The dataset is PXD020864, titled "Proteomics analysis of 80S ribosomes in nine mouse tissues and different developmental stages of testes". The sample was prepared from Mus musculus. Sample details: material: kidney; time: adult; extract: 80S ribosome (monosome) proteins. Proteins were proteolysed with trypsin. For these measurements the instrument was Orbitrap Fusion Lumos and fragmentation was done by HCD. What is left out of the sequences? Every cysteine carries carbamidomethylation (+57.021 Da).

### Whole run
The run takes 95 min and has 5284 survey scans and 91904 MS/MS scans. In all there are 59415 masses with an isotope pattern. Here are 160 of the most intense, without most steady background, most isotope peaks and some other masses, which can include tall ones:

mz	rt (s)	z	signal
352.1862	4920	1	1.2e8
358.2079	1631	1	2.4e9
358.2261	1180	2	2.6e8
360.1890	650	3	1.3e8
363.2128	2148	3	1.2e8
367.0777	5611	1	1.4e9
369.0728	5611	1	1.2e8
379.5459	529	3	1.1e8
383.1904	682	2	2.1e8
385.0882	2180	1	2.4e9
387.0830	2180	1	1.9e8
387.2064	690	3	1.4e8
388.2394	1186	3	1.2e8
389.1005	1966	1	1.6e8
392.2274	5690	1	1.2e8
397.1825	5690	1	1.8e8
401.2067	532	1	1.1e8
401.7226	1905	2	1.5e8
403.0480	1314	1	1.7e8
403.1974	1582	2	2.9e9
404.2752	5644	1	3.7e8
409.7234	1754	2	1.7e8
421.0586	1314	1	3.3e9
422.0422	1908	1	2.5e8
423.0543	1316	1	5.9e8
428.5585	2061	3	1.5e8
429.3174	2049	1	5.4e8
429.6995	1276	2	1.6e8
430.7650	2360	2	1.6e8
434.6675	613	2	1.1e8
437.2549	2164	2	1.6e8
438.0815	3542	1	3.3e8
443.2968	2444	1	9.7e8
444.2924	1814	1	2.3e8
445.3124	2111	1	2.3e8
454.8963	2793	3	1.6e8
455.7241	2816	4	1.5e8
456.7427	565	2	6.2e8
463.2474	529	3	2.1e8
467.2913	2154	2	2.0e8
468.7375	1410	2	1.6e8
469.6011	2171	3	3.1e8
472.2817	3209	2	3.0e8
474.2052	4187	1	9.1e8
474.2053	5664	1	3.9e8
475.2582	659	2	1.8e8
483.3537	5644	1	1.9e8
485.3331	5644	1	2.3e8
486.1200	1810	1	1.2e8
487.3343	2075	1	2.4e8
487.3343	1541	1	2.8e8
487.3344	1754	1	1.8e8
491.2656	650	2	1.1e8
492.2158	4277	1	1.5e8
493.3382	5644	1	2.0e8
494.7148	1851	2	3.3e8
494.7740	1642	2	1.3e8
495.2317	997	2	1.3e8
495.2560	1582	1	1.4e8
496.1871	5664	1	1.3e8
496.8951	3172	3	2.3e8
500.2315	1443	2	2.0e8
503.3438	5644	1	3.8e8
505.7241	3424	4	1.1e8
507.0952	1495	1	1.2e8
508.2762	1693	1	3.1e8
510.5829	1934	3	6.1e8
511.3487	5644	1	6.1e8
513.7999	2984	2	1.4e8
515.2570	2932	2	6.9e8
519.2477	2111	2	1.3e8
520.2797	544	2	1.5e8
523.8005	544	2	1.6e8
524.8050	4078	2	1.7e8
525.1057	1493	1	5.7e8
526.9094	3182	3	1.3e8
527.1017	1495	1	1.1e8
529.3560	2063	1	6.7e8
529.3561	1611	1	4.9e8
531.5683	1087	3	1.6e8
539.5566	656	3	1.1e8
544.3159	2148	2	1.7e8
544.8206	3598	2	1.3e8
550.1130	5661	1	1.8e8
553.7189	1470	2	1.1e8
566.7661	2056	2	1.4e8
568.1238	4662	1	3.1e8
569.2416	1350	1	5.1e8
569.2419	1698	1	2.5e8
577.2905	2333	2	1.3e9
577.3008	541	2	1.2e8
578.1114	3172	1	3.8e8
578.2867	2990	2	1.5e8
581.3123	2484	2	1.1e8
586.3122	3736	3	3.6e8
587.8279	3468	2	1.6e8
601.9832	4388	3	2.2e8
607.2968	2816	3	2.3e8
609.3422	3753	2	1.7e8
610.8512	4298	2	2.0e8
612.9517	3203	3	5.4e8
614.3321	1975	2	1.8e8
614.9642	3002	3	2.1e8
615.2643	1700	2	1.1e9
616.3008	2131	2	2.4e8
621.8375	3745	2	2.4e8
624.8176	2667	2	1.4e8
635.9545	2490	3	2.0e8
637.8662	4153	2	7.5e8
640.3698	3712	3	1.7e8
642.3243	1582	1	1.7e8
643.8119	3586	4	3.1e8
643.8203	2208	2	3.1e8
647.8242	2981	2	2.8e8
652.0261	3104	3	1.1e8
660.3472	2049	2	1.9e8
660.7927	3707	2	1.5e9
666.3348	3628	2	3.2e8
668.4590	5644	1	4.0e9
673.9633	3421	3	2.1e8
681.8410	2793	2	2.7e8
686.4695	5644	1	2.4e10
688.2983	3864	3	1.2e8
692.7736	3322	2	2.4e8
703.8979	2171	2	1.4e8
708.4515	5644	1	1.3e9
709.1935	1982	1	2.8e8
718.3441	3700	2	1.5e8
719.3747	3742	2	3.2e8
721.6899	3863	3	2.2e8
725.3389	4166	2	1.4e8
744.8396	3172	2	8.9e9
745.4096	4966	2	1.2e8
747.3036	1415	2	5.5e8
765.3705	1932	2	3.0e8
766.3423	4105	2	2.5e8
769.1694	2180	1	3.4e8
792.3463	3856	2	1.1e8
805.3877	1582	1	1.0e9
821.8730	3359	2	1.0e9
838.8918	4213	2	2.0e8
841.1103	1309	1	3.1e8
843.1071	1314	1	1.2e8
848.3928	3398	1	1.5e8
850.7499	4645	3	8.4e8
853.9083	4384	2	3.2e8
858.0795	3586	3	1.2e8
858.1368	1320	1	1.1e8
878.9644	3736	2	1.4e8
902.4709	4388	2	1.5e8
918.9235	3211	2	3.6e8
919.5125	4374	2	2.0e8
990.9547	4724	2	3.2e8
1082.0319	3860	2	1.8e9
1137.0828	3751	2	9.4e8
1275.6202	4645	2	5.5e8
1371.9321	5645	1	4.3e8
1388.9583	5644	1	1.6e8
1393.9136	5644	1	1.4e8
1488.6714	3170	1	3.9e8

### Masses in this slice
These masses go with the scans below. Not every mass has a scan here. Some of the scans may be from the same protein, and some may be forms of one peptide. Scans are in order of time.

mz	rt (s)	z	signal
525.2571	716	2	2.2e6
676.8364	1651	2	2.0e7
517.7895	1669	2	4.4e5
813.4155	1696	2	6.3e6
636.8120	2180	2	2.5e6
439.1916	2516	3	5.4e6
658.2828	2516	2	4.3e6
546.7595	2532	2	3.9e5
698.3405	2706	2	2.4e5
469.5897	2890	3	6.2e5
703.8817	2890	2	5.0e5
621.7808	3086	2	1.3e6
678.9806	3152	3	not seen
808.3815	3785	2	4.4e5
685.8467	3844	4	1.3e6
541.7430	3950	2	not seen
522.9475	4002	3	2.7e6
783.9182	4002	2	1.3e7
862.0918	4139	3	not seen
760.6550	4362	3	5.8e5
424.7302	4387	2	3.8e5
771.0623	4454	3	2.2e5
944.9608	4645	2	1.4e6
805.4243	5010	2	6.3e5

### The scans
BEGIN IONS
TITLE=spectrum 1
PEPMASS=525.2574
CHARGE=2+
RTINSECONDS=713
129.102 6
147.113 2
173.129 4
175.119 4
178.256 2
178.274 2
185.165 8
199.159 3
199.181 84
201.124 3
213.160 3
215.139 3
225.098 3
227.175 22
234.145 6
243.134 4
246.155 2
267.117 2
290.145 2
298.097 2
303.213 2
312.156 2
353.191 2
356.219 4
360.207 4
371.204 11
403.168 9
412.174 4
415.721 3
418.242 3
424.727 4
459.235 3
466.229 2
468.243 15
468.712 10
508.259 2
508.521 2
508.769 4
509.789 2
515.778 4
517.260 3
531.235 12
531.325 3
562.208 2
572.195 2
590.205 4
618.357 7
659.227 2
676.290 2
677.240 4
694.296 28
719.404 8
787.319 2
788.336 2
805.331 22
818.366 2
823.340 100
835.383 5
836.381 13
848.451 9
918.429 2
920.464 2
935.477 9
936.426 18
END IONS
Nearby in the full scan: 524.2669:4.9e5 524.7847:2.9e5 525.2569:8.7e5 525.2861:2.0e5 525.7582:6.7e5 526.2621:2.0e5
Candidate: LIEYCHSK
Confidence in the match: 0.99
Could also be: -
Protein: Aldo-keto reductase family 1 member B1 (Akr1b1, P45376)
Annotated peaks: 129.10 [y1-H2O], 147.11 [y1], 199.18 [a2], 215.14 [internal-IE-CO], 225.10 [internal-HS], 227.18 [b2], 234.15 [y2], 243.13 [internal-IE], 298.10 [internal-CH], 353.19 [y3-H2O], 356.22 [b3], 371.20 [y3], 403.17 [y6-H2O 2+], 412.17 [y6 2+], 468.71 [y7 2+], 531.24 [y4], 590.21 [internal-EYCH], 676.29 [y5-H2O], 694.30 [y5], 805.33 [y6-H2O], 823.34 [y6], 936.43 [y7]
Probable second peptide in the scan: LSETSIKDR/2 at m/z 524.79, with 175.12 [y1], 201.12 [b2], 290.15 [y2], 418.24 [y3], 531.33 [y4], 618.36 [y5], 719.40 [y6], 848.45 [y7], 935.48 [y8]

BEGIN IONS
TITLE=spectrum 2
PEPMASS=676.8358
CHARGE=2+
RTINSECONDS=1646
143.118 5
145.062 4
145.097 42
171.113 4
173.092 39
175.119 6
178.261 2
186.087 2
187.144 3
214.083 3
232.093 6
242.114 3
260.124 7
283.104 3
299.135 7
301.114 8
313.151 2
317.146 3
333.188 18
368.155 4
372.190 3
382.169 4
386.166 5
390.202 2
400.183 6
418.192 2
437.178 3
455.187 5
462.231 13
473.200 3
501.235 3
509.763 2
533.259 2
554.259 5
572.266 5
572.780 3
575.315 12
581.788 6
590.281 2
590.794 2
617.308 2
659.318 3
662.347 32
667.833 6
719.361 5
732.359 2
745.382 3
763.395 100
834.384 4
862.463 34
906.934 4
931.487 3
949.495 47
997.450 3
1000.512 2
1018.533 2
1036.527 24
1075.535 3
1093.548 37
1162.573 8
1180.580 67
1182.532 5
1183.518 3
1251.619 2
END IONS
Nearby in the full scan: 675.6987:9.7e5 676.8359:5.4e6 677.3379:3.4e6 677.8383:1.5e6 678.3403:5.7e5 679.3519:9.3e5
Candidate: TASGSSVTSLEGTR
Confidence in the match: 0.99
Could also be: -
Protein: Protein NDRG1 (Ndrg1, Q62433)
Annotated peaks: 145.06 [internal-SG], 145.10 [a2], 173.09 [b2], 175.12 [y1], 214.08 [internal-SGS-H2O], 232.09 [internal-SGS], 242.11 [b3-H2O], 260.12 [b3], 299.14 [b4-H2O], 317.15 [b4], 333.19 [y3], 386.17 [b5-H2O], 462.23 [y4], 473.20 [b6-H2O], 509.76 [y10-H2O 2+], 572.27 [b7-H2O], 575.32 [y5], 581.79 [y12-H2O 2+], 590.28 [b7], 590.79 [y12 2+], 617.31 [y13-H2O 2+], 662.35 [y6], 667.83 [precursor-H2O 2+], 745.38 [y7-H2O], 763.40 [y7], 862.46 [y8], 931.49 [y9-H2O], 949.50 [y9], 1036.53 [y10], 1075.54 [y11-H2O], 1093.55 [y11], 1162.57 [y12-H2O], 1180.58 [y12], 1251.62 [y13]

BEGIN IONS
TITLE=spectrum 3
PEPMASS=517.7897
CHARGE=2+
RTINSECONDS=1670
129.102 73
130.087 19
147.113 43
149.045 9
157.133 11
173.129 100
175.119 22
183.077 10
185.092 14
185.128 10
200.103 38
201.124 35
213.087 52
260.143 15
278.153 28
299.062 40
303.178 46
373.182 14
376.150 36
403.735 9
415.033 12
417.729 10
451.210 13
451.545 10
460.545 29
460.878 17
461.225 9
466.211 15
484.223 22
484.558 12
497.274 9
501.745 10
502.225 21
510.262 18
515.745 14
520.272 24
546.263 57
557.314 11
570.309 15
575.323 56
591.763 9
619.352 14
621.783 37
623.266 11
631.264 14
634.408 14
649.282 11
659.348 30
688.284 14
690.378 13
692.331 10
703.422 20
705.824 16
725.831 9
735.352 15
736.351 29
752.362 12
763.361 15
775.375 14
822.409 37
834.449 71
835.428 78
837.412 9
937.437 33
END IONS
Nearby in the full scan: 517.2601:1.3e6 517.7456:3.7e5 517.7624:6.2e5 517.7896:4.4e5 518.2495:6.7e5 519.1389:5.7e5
Candidate: SIMKPMSLK
Confidence in the match: 0.99
Could also be: -
Protein: 3-hydroxyanthranilate 3,4-dioxygenase (Haao, Q78JT3)
Annotated peaks: 129.10 [y1-H2O], 130.09 [y1-NH3], 147.11 [y1], 173.13 [a2], 201.12 [b2], 417.73 [y7 2+], 557.31 [b5], 575.32 [y5], 703.42 [y6], 775.38 [b7], 834.45 [y7]

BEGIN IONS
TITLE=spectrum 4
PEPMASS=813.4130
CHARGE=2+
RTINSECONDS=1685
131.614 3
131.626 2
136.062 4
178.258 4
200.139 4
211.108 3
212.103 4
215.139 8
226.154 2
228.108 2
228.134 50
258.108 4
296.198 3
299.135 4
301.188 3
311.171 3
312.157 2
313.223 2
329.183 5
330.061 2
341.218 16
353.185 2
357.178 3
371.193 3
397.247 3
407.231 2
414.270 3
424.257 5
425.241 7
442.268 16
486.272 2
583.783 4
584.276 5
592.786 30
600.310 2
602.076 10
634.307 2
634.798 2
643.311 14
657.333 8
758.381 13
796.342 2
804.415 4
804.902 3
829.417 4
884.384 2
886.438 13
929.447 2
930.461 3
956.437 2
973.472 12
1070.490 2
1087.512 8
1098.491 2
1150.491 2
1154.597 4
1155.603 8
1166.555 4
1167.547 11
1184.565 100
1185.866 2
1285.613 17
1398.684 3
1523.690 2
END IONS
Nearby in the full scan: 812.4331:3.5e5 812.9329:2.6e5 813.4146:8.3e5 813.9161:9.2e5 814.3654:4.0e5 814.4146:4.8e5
Candidate: LNITPNSGATGNNAGPK
Confidence in the match: 0.99
Could also be: -
Protein: Protein NDRG1 (Ndrg1, Q62433)
Annotated peaks: 200.14 [a2], 211.11 [b2-NH3], 212.10 [internal-PN], 215.14 [internal-IT], 226.15 [y2-H2O], 228.13 [b2], 299.14 [internal-PNS], 301.19 [y3], 311.17 [internal-NIT-H2O], 313.22 [a3], 329.18 [internal-NIT], 341.22 [b3], 414.27 [a4], 424.26 [b4-H2O], 425.24 [b4-NH3], 442.27 [b4], 486.27 [y5], 583.78 [y13-H2O 2+], 584.28 [y13-NH3 2+], 592.79 [y13 2+], 600.31 [y6], 634.31 [y14-H2O 2+], 634.80 [y14-NH3 2+], 643.31 [y14 2+], 657.33 [y7], 758.38 [y8], 804.42 [precursor-H2O 2+], 804.90 [precursor-NH3 2+], 829.42 [y9], 886.44 [y10], 956.44 [y11-NH3], 973.47 [y11], 1070.49 [y12-NH3], 1087.51 [y12], 1166.56 [y13-H2O], 1167.55 [y13-NH3], 1184.57 [y13], 1285.61 [y14]

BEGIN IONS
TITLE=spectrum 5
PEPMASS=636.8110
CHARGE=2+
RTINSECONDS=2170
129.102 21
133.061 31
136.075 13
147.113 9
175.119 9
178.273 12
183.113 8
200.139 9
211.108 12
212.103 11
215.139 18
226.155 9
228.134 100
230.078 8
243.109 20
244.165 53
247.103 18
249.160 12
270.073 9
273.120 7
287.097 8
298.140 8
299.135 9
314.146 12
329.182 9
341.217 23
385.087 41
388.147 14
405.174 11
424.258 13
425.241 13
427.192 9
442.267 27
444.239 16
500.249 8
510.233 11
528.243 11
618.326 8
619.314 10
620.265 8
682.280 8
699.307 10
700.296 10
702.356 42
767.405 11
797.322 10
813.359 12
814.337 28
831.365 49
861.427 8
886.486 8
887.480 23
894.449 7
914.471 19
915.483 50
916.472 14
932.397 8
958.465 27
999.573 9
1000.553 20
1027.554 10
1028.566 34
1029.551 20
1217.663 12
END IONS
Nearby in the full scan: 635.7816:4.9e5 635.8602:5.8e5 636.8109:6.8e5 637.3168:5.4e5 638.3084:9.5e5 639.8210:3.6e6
Against scan 4, this peptide measures about 353.20 Da lighter. The peaks in common include scan 4's b2, b3 and b4. Shifted by that mass: that scan's y6 to 247.10 (y2 here), y8 to 405.17 (y4 here), y11 to 620.27 (y7 here), y13 to 831.37 (y9 here), y14 to 932.40 (y10 here).
Candidate: LNITPNSGATGNN
Confidence in the match: 0.99
Could also be: -
Protein: Protein NDRG1 (Ndrg1, Q62433)
Annotated peaks: 133.06 [y1], 200.14 [a2], 211.11 [b2-NH3], 228.13 [b2], 230.08 [y2-NH3], 247.10 [y2], 273.12 [internal-TGN], 287.10 [y3-NH3], 299.14 [internal-PNS], 329.18 [internal-NIT], 341.22 [b3], 388.15 [y4-NH3], 405.17 [y4], 424.26 [b4-H2O], 425.24 [b4-NH3], 427.19 [internal-PNSGA], 442.27 [b4], 528.24 [internal-PNSGAT], 620.27 [y7], 813.36 [y9-H2O], 814.34 [y9-NH3], 831.37 [y9], 932.40 [y10]

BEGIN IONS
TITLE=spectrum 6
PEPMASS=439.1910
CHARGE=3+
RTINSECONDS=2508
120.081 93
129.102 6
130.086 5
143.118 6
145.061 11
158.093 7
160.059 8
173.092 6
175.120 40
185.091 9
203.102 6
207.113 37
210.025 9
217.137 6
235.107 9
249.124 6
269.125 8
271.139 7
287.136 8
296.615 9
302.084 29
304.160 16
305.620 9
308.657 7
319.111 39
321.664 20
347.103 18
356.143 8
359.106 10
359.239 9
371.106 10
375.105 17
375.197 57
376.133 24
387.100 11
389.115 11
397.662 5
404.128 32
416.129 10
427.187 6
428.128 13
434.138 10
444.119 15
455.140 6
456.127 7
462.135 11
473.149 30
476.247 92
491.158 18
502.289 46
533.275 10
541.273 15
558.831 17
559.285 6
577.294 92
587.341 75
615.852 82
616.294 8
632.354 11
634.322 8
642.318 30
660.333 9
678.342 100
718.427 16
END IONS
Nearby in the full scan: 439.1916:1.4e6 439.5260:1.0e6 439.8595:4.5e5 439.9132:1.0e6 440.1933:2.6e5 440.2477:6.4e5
Candidate: AGSCETSFTEAR
Confidence in the match: 0.85
Could also be: -
Protein: Synapse differentiation-inducing gene protein 1-like (Syndig1l, Q3USQ7)
Annotated peaks: 120.08 [F immonium], 158.09 [y1-NH3], 175.12 [y1], 375.20 [y3], 376.13 [b4], 476.25 [y4]

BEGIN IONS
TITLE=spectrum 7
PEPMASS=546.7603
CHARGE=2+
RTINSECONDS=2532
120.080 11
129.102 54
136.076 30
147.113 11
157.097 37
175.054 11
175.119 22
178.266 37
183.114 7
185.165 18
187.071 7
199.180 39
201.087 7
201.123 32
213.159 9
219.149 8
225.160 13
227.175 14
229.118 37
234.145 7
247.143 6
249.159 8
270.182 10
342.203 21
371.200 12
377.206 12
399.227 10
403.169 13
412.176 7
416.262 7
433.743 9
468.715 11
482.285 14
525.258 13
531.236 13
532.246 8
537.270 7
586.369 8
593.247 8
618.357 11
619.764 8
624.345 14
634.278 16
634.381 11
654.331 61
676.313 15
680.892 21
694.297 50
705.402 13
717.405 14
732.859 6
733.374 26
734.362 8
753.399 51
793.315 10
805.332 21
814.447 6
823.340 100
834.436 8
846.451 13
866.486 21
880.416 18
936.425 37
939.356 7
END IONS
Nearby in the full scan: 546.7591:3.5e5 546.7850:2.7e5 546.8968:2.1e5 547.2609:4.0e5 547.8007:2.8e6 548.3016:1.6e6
Against scan 1, this peptide measures about 43.01 Da heavier. Shared peaks include scan 1's y2, y3, y4, y5, y6, y6 2+, y7 and y7 2+. Shifted by that mass: that scan's b2 to 270.18, b3 to 399.23.
Candidate: [+43.0058]-LIEYCHSK
Confidence in the match: 0.85
Could also be: -
Protein: Aldo-keto reductase family 1 member B1 (Akr1b1, P45376)
Annotated peaks: 129.10 [a1], 136.08 [Y immonium], 147.11 [y1], 157.10 [b1], 234.15 [y2], 270.18 [b2], 371.20 [y3], 399.23 [b3], 403.17 [y6-H2O 2+], 412.18 [y6 2+], 468.72 [y7 2+], 531.24 [y4], 694.30 [y5], 805.33 [y6-H2O], 823.34 [y6], 936.43 [y7]

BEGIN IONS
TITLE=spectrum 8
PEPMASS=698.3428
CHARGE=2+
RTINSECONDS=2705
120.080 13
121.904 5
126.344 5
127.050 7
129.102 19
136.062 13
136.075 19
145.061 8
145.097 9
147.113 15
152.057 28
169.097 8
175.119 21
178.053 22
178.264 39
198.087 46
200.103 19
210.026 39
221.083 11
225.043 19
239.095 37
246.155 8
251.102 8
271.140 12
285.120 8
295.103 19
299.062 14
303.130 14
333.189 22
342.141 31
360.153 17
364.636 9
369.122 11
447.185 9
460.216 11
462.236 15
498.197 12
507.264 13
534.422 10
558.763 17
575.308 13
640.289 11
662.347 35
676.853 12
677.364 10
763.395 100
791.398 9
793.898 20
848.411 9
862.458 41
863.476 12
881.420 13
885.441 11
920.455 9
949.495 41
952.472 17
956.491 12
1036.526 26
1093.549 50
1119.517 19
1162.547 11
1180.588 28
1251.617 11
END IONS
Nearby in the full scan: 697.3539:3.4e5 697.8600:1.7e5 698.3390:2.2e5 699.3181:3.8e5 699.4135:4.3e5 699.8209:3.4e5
Relative to scan 2, the neutral mass is about 43.01 Da heavier. The peaks in common include that scan's y6, y7, y8, y9, y10, y11, y12 and y13. Shifted by that mass: scan 2's b3 to 303.13, b4 to 360.15.
Candidate: [+43.0058]-TASGSSVTSLEGTR
Confidence in the match: 0.90
Could also be: -
Protein: Protein NDRG1 (Ndrg1, Q62433)
Annotated peaks: 145.06 [b1], 175.12 [y1], 198.09 [b2-H2O], 285.12 [b3-H2O], 303.13 [b3], 333.19 [y3], 342.14 [b4-H2O], 360.15 [b4], 447.19 [b5], 462.24 [y4], 662.35 [y6], 763.40 [y7], 862.46 [y8], 949.50 [y9], 1036.53 [y10], 1093.55 [y11], 1180.59 [y12], 1251.62 [y13]

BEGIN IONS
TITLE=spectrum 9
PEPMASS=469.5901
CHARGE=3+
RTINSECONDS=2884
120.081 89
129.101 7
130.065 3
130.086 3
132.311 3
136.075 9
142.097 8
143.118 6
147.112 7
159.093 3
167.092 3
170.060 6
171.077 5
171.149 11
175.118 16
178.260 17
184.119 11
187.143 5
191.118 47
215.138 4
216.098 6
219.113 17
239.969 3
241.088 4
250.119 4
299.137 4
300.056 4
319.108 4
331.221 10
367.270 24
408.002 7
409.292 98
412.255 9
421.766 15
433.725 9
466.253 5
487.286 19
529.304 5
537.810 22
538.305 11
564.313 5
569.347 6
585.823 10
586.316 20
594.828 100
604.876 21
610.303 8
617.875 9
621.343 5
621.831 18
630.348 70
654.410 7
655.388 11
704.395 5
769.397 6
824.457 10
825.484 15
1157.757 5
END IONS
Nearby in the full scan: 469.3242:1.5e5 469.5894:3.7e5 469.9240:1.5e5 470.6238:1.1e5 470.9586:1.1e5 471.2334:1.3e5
Candidate: FANTMGLVIERR
Confidence in the match: 0.99
Could also be: -
Protein: 3-hydroxyanthranilate 3,4-dioxygenase (Haao, Q78JT3)
Annotated peaks: 120.08 [F immonium], 175.12 [y1], 191.12 [a2], 216.10 [internal-NT], 219.11 [b2], 331.22 [y2], 421.77 [y7 2+], 487.29 [y8 2+], 529.30 [y9-NH3 2+], 537.81 [y9 2+], 585.82 [y10-H2O 2+], 586.32 [y10-NH3 2+], 594.83 [y10 2+], 621.34 [y11-H2O 2+], 621.83 [y11-NH3 2+], 630.35 [y11 2+], 654.41 [y5-H2O], 655.39 [y5-NH3], 825.48 [y7-NH3]

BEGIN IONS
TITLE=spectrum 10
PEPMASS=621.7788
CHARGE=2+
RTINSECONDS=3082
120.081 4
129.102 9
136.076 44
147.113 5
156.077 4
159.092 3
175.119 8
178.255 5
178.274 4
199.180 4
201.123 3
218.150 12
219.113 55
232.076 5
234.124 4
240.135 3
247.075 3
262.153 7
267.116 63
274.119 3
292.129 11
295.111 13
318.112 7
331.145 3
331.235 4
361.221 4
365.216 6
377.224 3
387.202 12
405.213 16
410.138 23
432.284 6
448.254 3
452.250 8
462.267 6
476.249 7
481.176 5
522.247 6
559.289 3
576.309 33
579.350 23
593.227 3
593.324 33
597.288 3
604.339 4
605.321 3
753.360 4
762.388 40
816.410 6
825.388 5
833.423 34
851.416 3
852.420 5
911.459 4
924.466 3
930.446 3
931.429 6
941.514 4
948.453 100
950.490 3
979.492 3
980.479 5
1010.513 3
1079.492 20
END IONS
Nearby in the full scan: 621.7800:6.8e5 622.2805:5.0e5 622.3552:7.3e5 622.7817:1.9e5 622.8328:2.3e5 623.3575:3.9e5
Candidate: YMDAWNTVSR
Confidence in the match: 0.99
Could also be: -
Protein: Mitochondrial import inner membrane translocase subunit Tim13 (Timm13, P62075)
Annotated peaks: 136.08 [Y immonium], 159.09 [W immonium], 175.12 [y1], 201.12 [internal-TV], 247.08 [internal-MD], 262.15 [y2], 267.12 [a2], 295.11 [b2], 318.11 [internal-MDA], 361.22 [y3], 410.14 [b3], 462.27 [y4], 481.18 [b4], 559.29 [y5-NH3], 576.31 [y5], 762.39 [y6], 833.42 [y7], 930.45 [y8-H2O], 931.43 [y8-NH3], 948.45 [y8], 1079.49 [y9]

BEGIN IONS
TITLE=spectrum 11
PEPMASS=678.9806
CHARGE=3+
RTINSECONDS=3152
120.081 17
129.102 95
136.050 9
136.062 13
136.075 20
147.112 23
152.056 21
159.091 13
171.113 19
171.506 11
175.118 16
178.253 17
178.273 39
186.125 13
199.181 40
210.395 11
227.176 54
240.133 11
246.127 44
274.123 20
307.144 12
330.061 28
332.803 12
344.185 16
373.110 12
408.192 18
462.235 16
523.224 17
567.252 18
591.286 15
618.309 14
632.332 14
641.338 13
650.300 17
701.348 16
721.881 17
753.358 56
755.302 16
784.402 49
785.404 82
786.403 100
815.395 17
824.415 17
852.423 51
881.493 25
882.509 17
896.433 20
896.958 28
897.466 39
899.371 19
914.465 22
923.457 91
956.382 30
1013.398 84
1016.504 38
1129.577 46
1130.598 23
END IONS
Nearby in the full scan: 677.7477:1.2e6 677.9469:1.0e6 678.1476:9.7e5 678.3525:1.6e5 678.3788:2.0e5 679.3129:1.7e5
Candidate: KGAFDAYVAVGGGSTMDTCK
Confidence in the match: 0.99
Could also be: -
Protein: Hydroxyacid-oxoacid transhydrogenase, mitochondrial (Adhfe1, Q8R0N6)
Annotated peaks: 120.08 [b3-H2O 2+], 129.10 [y1-H2O], 136.08 [Y immonium], 147.11 [y1], 186.13 [b2], 240.13 [b3-NH3], 307.14 [y2], 408.19 [y3], 462.24 [b9 2+], 523.22 [y4], 753.36 [b7], 755.30 [y6], 852.42 [b8], 899.37 [y8], 923.46 [b9], 956.38 [y9], 1013.40 [y10]

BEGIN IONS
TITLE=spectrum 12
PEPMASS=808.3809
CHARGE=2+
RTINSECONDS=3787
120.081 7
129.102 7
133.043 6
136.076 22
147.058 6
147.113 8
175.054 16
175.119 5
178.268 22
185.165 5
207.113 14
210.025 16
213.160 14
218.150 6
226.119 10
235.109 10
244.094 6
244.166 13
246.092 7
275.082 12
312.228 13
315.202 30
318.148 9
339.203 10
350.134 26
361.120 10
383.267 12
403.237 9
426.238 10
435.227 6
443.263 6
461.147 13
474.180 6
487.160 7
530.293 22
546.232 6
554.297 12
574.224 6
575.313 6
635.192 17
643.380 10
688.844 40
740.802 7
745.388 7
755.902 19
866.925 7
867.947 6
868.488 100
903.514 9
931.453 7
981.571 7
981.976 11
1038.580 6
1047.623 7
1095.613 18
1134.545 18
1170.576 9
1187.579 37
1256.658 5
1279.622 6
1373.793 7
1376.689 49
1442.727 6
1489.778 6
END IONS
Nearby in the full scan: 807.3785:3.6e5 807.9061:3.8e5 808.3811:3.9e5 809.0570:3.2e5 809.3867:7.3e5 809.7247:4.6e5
Candidate: [+43.0058]-MADCGGLPQISQPAK
Confidence in the match: 0.90
Could also be: -
Protein: Protein NDRG1 (Ndrg1, Q62433)
Annotated peaks: 129.10 [y1-H2O], 133.04 [C(cam) immonium], 147.06 [a1], 147.11 [y1], 175.05 [b1], 218.15 [y2], 246.09 [b2], 275.08 [internal-CGG], 315.20 [y3], 339.20 [internal-LPQ], 361.12 [b3], 426.24 [y4-NH3], 443.26 [y4], 530.29 [y5], 554.30 [internal-PQISQ], 635.19 [b6], 643.38 [y6], 868.49 [y8], 981.57 [y9], 1038.58 [y10], 1095.61 [y11]

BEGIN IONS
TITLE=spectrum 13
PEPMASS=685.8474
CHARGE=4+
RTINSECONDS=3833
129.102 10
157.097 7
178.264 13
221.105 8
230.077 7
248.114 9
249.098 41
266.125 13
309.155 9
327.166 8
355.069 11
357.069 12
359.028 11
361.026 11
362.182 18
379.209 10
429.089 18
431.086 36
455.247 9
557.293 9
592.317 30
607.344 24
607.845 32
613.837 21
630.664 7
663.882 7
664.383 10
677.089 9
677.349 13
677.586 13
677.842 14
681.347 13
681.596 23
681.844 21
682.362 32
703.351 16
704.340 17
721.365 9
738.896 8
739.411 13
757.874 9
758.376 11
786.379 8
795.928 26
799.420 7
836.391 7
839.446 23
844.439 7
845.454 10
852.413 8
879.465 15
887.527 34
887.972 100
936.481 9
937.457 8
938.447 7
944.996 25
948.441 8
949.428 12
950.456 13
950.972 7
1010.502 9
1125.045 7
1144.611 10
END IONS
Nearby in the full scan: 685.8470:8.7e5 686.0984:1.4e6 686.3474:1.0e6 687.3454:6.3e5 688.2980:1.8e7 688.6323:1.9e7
Candidate: QHILNDMNPSNLHLFISAYNSRR
Confidence in the match: 0.99
Could also be: -
Protein: Protein NDRG1 (Ndrg1, Q62433)
Annotated peaks: 230.08 [internal-ND], 248.11 [b2-H2O], 249.10 [b2-NH3], 266.13 [b2], 362.18 [b3-NH3], 379.21 [b3], 455.25 [y11 3+], 557.29 [y9 2+], 592.32 [y15 3+], 613.84 [y10 2+], 677.35 [y5-H2O], 681.35 [precursor-H2O 4+], 681.60 [precursor-NH3 4+], 681.84 [precursor-NH3 4+ isotope], 682.36 [y11 2+], 703.35 [b6-H2O], 704.34 [b6-NH3], 721.37 [b6], 795.93 [y13 2+], 836.39 [y7-NH3], 839.45 [y14 2+], 852.41 [b7], 879.47 [y15-NH3 2+], 887.97 [y15 2+], 936.48 [y16-NH3 2+], 945.00 [y16 2+], 948.44 [b8-H2O], 949.43 [b8-NH3], 1010.50 [y17 2+], 1125.05 [y19 2+]

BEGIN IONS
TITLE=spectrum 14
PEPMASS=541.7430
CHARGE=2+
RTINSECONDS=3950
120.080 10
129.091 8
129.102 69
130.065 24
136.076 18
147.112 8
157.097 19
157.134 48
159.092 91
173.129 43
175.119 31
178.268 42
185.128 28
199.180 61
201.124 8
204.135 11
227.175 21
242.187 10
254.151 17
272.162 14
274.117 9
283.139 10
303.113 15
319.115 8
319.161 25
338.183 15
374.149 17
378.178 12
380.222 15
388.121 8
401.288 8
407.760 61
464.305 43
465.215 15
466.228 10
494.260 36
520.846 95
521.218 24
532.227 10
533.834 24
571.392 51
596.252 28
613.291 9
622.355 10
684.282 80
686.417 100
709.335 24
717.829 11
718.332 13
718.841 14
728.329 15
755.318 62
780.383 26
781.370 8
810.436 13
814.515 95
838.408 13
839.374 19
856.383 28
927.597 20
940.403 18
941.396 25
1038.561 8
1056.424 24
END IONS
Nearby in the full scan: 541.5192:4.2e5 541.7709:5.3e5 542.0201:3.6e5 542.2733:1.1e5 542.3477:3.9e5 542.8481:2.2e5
Candidate: [+43.0058]-VCALMSCAK
Confidence in the match: 0.40
Could also be: -
Protein: Aldo-keto reductase family 1 member B1 (Akr1b1, P45376), if the peptide is right
Annotated peaks: 129.10 [y1-H2O], 147.11 [y1], 201.12 [y2-NH3], 303.11 [b2], 374.15 [b3], 378.18 [y3], 465.22 [y4], 596.25 [y5], 709.34 [y6], 780.38 [y7], 940.40 [y8]

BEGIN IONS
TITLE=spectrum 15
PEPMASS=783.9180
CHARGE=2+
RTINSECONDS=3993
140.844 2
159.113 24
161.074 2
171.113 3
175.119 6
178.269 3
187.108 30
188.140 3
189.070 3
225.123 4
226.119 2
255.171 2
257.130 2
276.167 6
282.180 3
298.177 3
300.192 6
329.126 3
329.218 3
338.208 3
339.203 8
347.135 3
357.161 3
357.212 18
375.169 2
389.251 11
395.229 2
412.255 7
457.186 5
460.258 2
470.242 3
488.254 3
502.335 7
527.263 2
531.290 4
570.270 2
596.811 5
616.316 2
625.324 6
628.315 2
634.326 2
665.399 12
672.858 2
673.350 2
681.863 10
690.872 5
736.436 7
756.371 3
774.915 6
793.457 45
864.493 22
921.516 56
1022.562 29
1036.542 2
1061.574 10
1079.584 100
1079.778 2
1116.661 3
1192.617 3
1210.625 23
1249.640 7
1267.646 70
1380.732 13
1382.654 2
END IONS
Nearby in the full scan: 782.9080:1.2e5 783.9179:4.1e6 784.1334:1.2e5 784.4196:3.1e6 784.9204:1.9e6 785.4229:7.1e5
Candidate: SVIGMGTGAGAYILTR
Confidence in the match: 0.99
Could also be: -
Protein: Protein NDRG1 (Ndrg1, Q62433)
Annotated peaks: 159.11 [a2], 161.07 [internal-GM-CO], 171.11 [internal-IG], 175.12 [y1], 187.11 [b2], 189.07 [internal-GM], 276.17 [y2], 282.18 [b3-H2O], 300.19 [b3], 329.22 [a4], 339.20 [b4-H2O], 357.21 [b4], 389.25 [y3], 460.26 [a5], 470.24 [b5-H2O], 488.25 [b5], 502.34 [y4], 527.26 [b6-H2O], 531.29 [y11-H2O 2+], 596.81 [y12-H2O 2+], 625.32 [y13-H2O 2+], 628.32 [b7-H2O], 634.33 [y13 2+], 665.40 [y5], 681.86 [y14-H2O 2+], 690.87 [y14 2+], 736.44 [y6], 756.37 [b9-H2O], 774.92 [precursor-H2O 2+], 793.46 [y7], 864.49 [y8], 921.52 [y9], 1022.56 [y10], 1061.57 [y11-H2O], 1079.58 [y11], 1192.62 [y12-H2O], 1210.63 [y12], 1249.64 [y13-H2O], 1267.65 [y13], 1380.73 [y14]

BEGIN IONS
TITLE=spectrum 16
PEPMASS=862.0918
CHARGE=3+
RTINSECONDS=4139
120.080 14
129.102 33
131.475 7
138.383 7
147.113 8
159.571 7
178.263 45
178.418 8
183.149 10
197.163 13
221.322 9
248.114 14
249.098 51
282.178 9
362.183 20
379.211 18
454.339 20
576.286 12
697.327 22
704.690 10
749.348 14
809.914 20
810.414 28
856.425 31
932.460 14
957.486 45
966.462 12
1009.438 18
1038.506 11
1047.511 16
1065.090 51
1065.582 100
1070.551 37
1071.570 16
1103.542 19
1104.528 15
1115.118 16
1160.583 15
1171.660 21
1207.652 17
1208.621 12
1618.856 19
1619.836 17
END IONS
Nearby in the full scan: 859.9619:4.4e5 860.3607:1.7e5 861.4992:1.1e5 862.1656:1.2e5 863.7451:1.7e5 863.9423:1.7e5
Compared with scan 13, this peptide measures about 156.11 Da lighter. Shared peaks include that scan's b3. Moved by the same mass, divided by the ion's charge: that scan's y15 2+ to 809.91 (y14 2+ here), y17 2+ to 932.46 (y16 2+ here).
Candidate: QHILNDMNPSNLHLFISAYNSR
Confidence in the match: 0.90
Could also be: -
Protein: Protein NDRG1 (Ndrg1, Q62433)
Annotated peaks: 120.08 [F immonium], 248.11 [b2-H2O], 249.10 [b2-NH3], 362.18 [b3-NH3], 379.21 [b3], 697.33 [y6], 749.35 [b13-NH3 2+], 809.91 [y14 2+], 810.41 [y7], 856.43 [precursor-NH3 3+], 932.46 [y16 2+], 957.49 [y8], 966.46 [b8], 1070.55 [y9], 1103.54 [y19 2+], 1618.86 [y14]

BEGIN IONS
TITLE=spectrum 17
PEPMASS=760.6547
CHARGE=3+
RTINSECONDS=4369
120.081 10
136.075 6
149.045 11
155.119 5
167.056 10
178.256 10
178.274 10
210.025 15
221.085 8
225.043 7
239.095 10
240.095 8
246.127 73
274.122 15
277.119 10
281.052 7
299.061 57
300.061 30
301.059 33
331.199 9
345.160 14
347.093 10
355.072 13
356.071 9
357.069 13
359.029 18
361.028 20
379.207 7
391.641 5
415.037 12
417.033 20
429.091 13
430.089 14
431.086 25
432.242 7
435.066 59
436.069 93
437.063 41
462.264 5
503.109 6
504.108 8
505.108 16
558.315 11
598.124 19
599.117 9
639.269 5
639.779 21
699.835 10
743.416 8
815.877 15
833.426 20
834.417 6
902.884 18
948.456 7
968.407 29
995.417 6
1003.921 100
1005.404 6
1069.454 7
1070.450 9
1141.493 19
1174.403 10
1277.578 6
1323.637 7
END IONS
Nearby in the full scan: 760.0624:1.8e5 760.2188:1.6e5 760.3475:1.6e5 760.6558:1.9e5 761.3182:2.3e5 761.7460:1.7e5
Relative to scan 10, this peptide measures about 1037.40 Da heavier. Shared peaks include scan 10's y4, y7 and y8.
Candidate: CIAMCMDRYMDAWNTVSR
Confidence in the match: 0.90
Could also be: -
Protein: Mitochondrial import inner membrane translocase subunit Tim13 (Timm13, P62075)
Annotated peaks: 136.08 [Y immonium], 246.13 [a2], 274.12 [b2], 345.16 [b3], 462.26 [y4], 699.84 [y11 2+], 833.43 [y7], 902.88 [y14 2+], 948.46 [y8], 968.41 [y15 2+], 995.42 [y16-NH3 2+], 1003.92 [y16 2+]

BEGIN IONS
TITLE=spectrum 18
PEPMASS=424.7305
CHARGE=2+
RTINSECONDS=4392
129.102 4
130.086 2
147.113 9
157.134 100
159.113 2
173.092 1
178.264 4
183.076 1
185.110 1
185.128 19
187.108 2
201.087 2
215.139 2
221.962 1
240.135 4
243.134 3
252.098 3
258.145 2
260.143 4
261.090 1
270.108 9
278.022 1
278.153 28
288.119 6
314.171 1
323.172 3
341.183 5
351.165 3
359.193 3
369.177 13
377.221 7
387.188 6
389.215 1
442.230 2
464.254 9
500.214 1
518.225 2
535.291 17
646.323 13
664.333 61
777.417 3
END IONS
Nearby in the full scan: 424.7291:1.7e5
Candidate: ALEKMEK
Confidence in the match: 0.90
Could also be: -
Protein: Leucine-rich repeat and coiled-coil domain-containing protein 1 (Lrrcc1, Q69ZB0)
Annotated peaks: 129.10 [y1-H2O], 130.09 [y1-NH3], 147.11 [y1], 157.13 [a2], 185.13 [b2], 215.14 [internal-LE-CO], 243.13 [internal-LE], 258.15 [y2-H2O], 260.14 [internal-KM], 261.09 [internal-ME], 278.15 [b5-H2O 2+], 314.17 [b3], 389.22 [y6 2+], 518.23 [internal-EKME], 535.29 [y4], 646.32 [y5-H2O], 664.33 [y5], 777.42 [y6]

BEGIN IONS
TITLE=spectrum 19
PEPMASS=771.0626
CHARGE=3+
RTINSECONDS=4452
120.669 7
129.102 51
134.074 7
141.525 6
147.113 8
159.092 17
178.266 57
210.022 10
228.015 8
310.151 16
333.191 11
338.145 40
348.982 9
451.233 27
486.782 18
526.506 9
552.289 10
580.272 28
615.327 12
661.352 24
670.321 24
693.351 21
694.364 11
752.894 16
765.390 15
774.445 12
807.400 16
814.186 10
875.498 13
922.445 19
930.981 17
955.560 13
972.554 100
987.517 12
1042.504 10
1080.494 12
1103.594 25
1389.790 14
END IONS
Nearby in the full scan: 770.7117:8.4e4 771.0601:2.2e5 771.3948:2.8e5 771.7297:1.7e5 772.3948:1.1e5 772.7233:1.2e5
Candidate: no peptide assigned

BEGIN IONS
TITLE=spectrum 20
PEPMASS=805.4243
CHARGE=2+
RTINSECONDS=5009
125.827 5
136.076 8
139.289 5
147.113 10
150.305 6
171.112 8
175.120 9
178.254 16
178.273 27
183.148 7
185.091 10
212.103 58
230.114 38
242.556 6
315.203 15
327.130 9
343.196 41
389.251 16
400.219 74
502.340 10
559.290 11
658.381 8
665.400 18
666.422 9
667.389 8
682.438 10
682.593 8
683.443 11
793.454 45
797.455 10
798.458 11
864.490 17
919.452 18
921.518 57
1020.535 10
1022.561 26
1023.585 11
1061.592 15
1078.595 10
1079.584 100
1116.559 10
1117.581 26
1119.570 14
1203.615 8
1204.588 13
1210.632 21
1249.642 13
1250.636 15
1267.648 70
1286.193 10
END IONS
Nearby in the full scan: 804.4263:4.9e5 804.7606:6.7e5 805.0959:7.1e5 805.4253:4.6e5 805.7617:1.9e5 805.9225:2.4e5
Relative to scan 15, this peptide measures about 43.01 Da heavier. Recurring here: that scan's y5, y7, y8, y9, y10, y11, y12 and y13. Shifted by that mass: scan 15's b2 to 230.11, b3 to 343.20, b4 to 400.22.
Candidate: [+43.0058]-SVIGMGTGAGAYILTR
Confidence in the match: 0.90
Could also be: -
Protein: Protein NDRG1 (Ndrg1, Q62433)
Annotated peaks: 136.08 [Y immonium], 171.11 [internal-IG], 175.12 [y1], 212.10 [b2-H2O], 230.11 [b2], 315.20 [a3], 343.20 [b3], 389.25 [y3], 400.22 [b4], 502.34 [y4], 665.40 [y5], 793.45 [y7], 864.49 [y8], 921.52 [y9], 1022.56 [y10], 1061.59 [y11-H2O], 1079.58 [y11], 1210.63 [y12], 1249.64 [y13-H2O], 1250.64 [y13-NH3], 1267.65 [y13]

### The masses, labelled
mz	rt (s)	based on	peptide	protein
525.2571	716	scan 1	LIEYCHSK	Akr1b1
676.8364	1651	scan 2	TASGSSVTSLEGTR	Ndrg1
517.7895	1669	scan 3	SIMKPMSLK	Haao
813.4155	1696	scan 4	LNITPNSGATGNNAGPK	Ndrg1
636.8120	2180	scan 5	LNITPNSGATGNN	Ndrg1
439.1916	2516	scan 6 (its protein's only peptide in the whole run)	AGSCETSFTEAR	Syndig1l (rests on one peptide)
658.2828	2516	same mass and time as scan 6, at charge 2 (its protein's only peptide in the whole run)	AGSCETSFTEAR	Syndig1l (rests on one peptide)
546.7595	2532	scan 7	[+43.0058]-LIEYCHSK	Akr1b1
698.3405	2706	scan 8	[+43.0058]-TASGSSVTSLEGTR	Ndrg1
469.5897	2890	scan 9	FANTMGLVIERR	Haao
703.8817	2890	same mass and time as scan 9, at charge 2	FANTMGLVIERR	Haao
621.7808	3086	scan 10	YMDAWNTVSR	Timm13
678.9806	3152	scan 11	KGAFDAYVAVGGGSTMDTCK	Adhfe1
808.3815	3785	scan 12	[+43.0058]-MADCGGLPQISQPAK	Ndrg1
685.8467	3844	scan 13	QHILNDMNPSNLHLFISAYNSRR	Ndrg1
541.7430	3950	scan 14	[+43.0058]-VCALMSCAK (only a guess)	Akr1b1, if the peptide is right
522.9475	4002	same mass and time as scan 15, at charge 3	SVIGMGTGAGAYILTR	Ndrg1
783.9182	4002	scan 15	SVIGMGTGAGAYILTR	Ndrg1
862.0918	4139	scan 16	QHILNDMNPSNLHLFISAYNSR	Ndrg1
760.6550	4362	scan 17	CIAMCMDRYMDAWNTVSR	Timm13
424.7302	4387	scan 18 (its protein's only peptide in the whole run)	ALEKMEK	Lrrcc1 (rests on one peptide)
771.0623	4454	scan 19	unknown	-
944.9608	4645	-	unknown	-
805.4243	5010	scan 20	[+43.0058]-SVIGMGTGAGAYILTR	Ndrg1

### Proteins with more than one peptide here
- Scans 2, 4, 5, 8, 12, 13, 15, 16 and 20: 7 peptides of Protein NDRG1 (Ndrg1, Q62433). These scans cover residues 133-148, 213-235, 286-300, 328-341 and 372-388 of its 394 residues.
- Scans 3 and 9: 2 peptides of 3-hydroxyanthranilate 3,4-dioxygenase (Haao, Q78JT3). These scans cover residues 96-107 and 176-184 of its 286 residues.
- Scans 10 and 17: 2 peptides of Mitochondrial import inner membrane translocase subunit Tim13 (Timm13, P62075). These scans cover residues 65-82 of its 95 residues.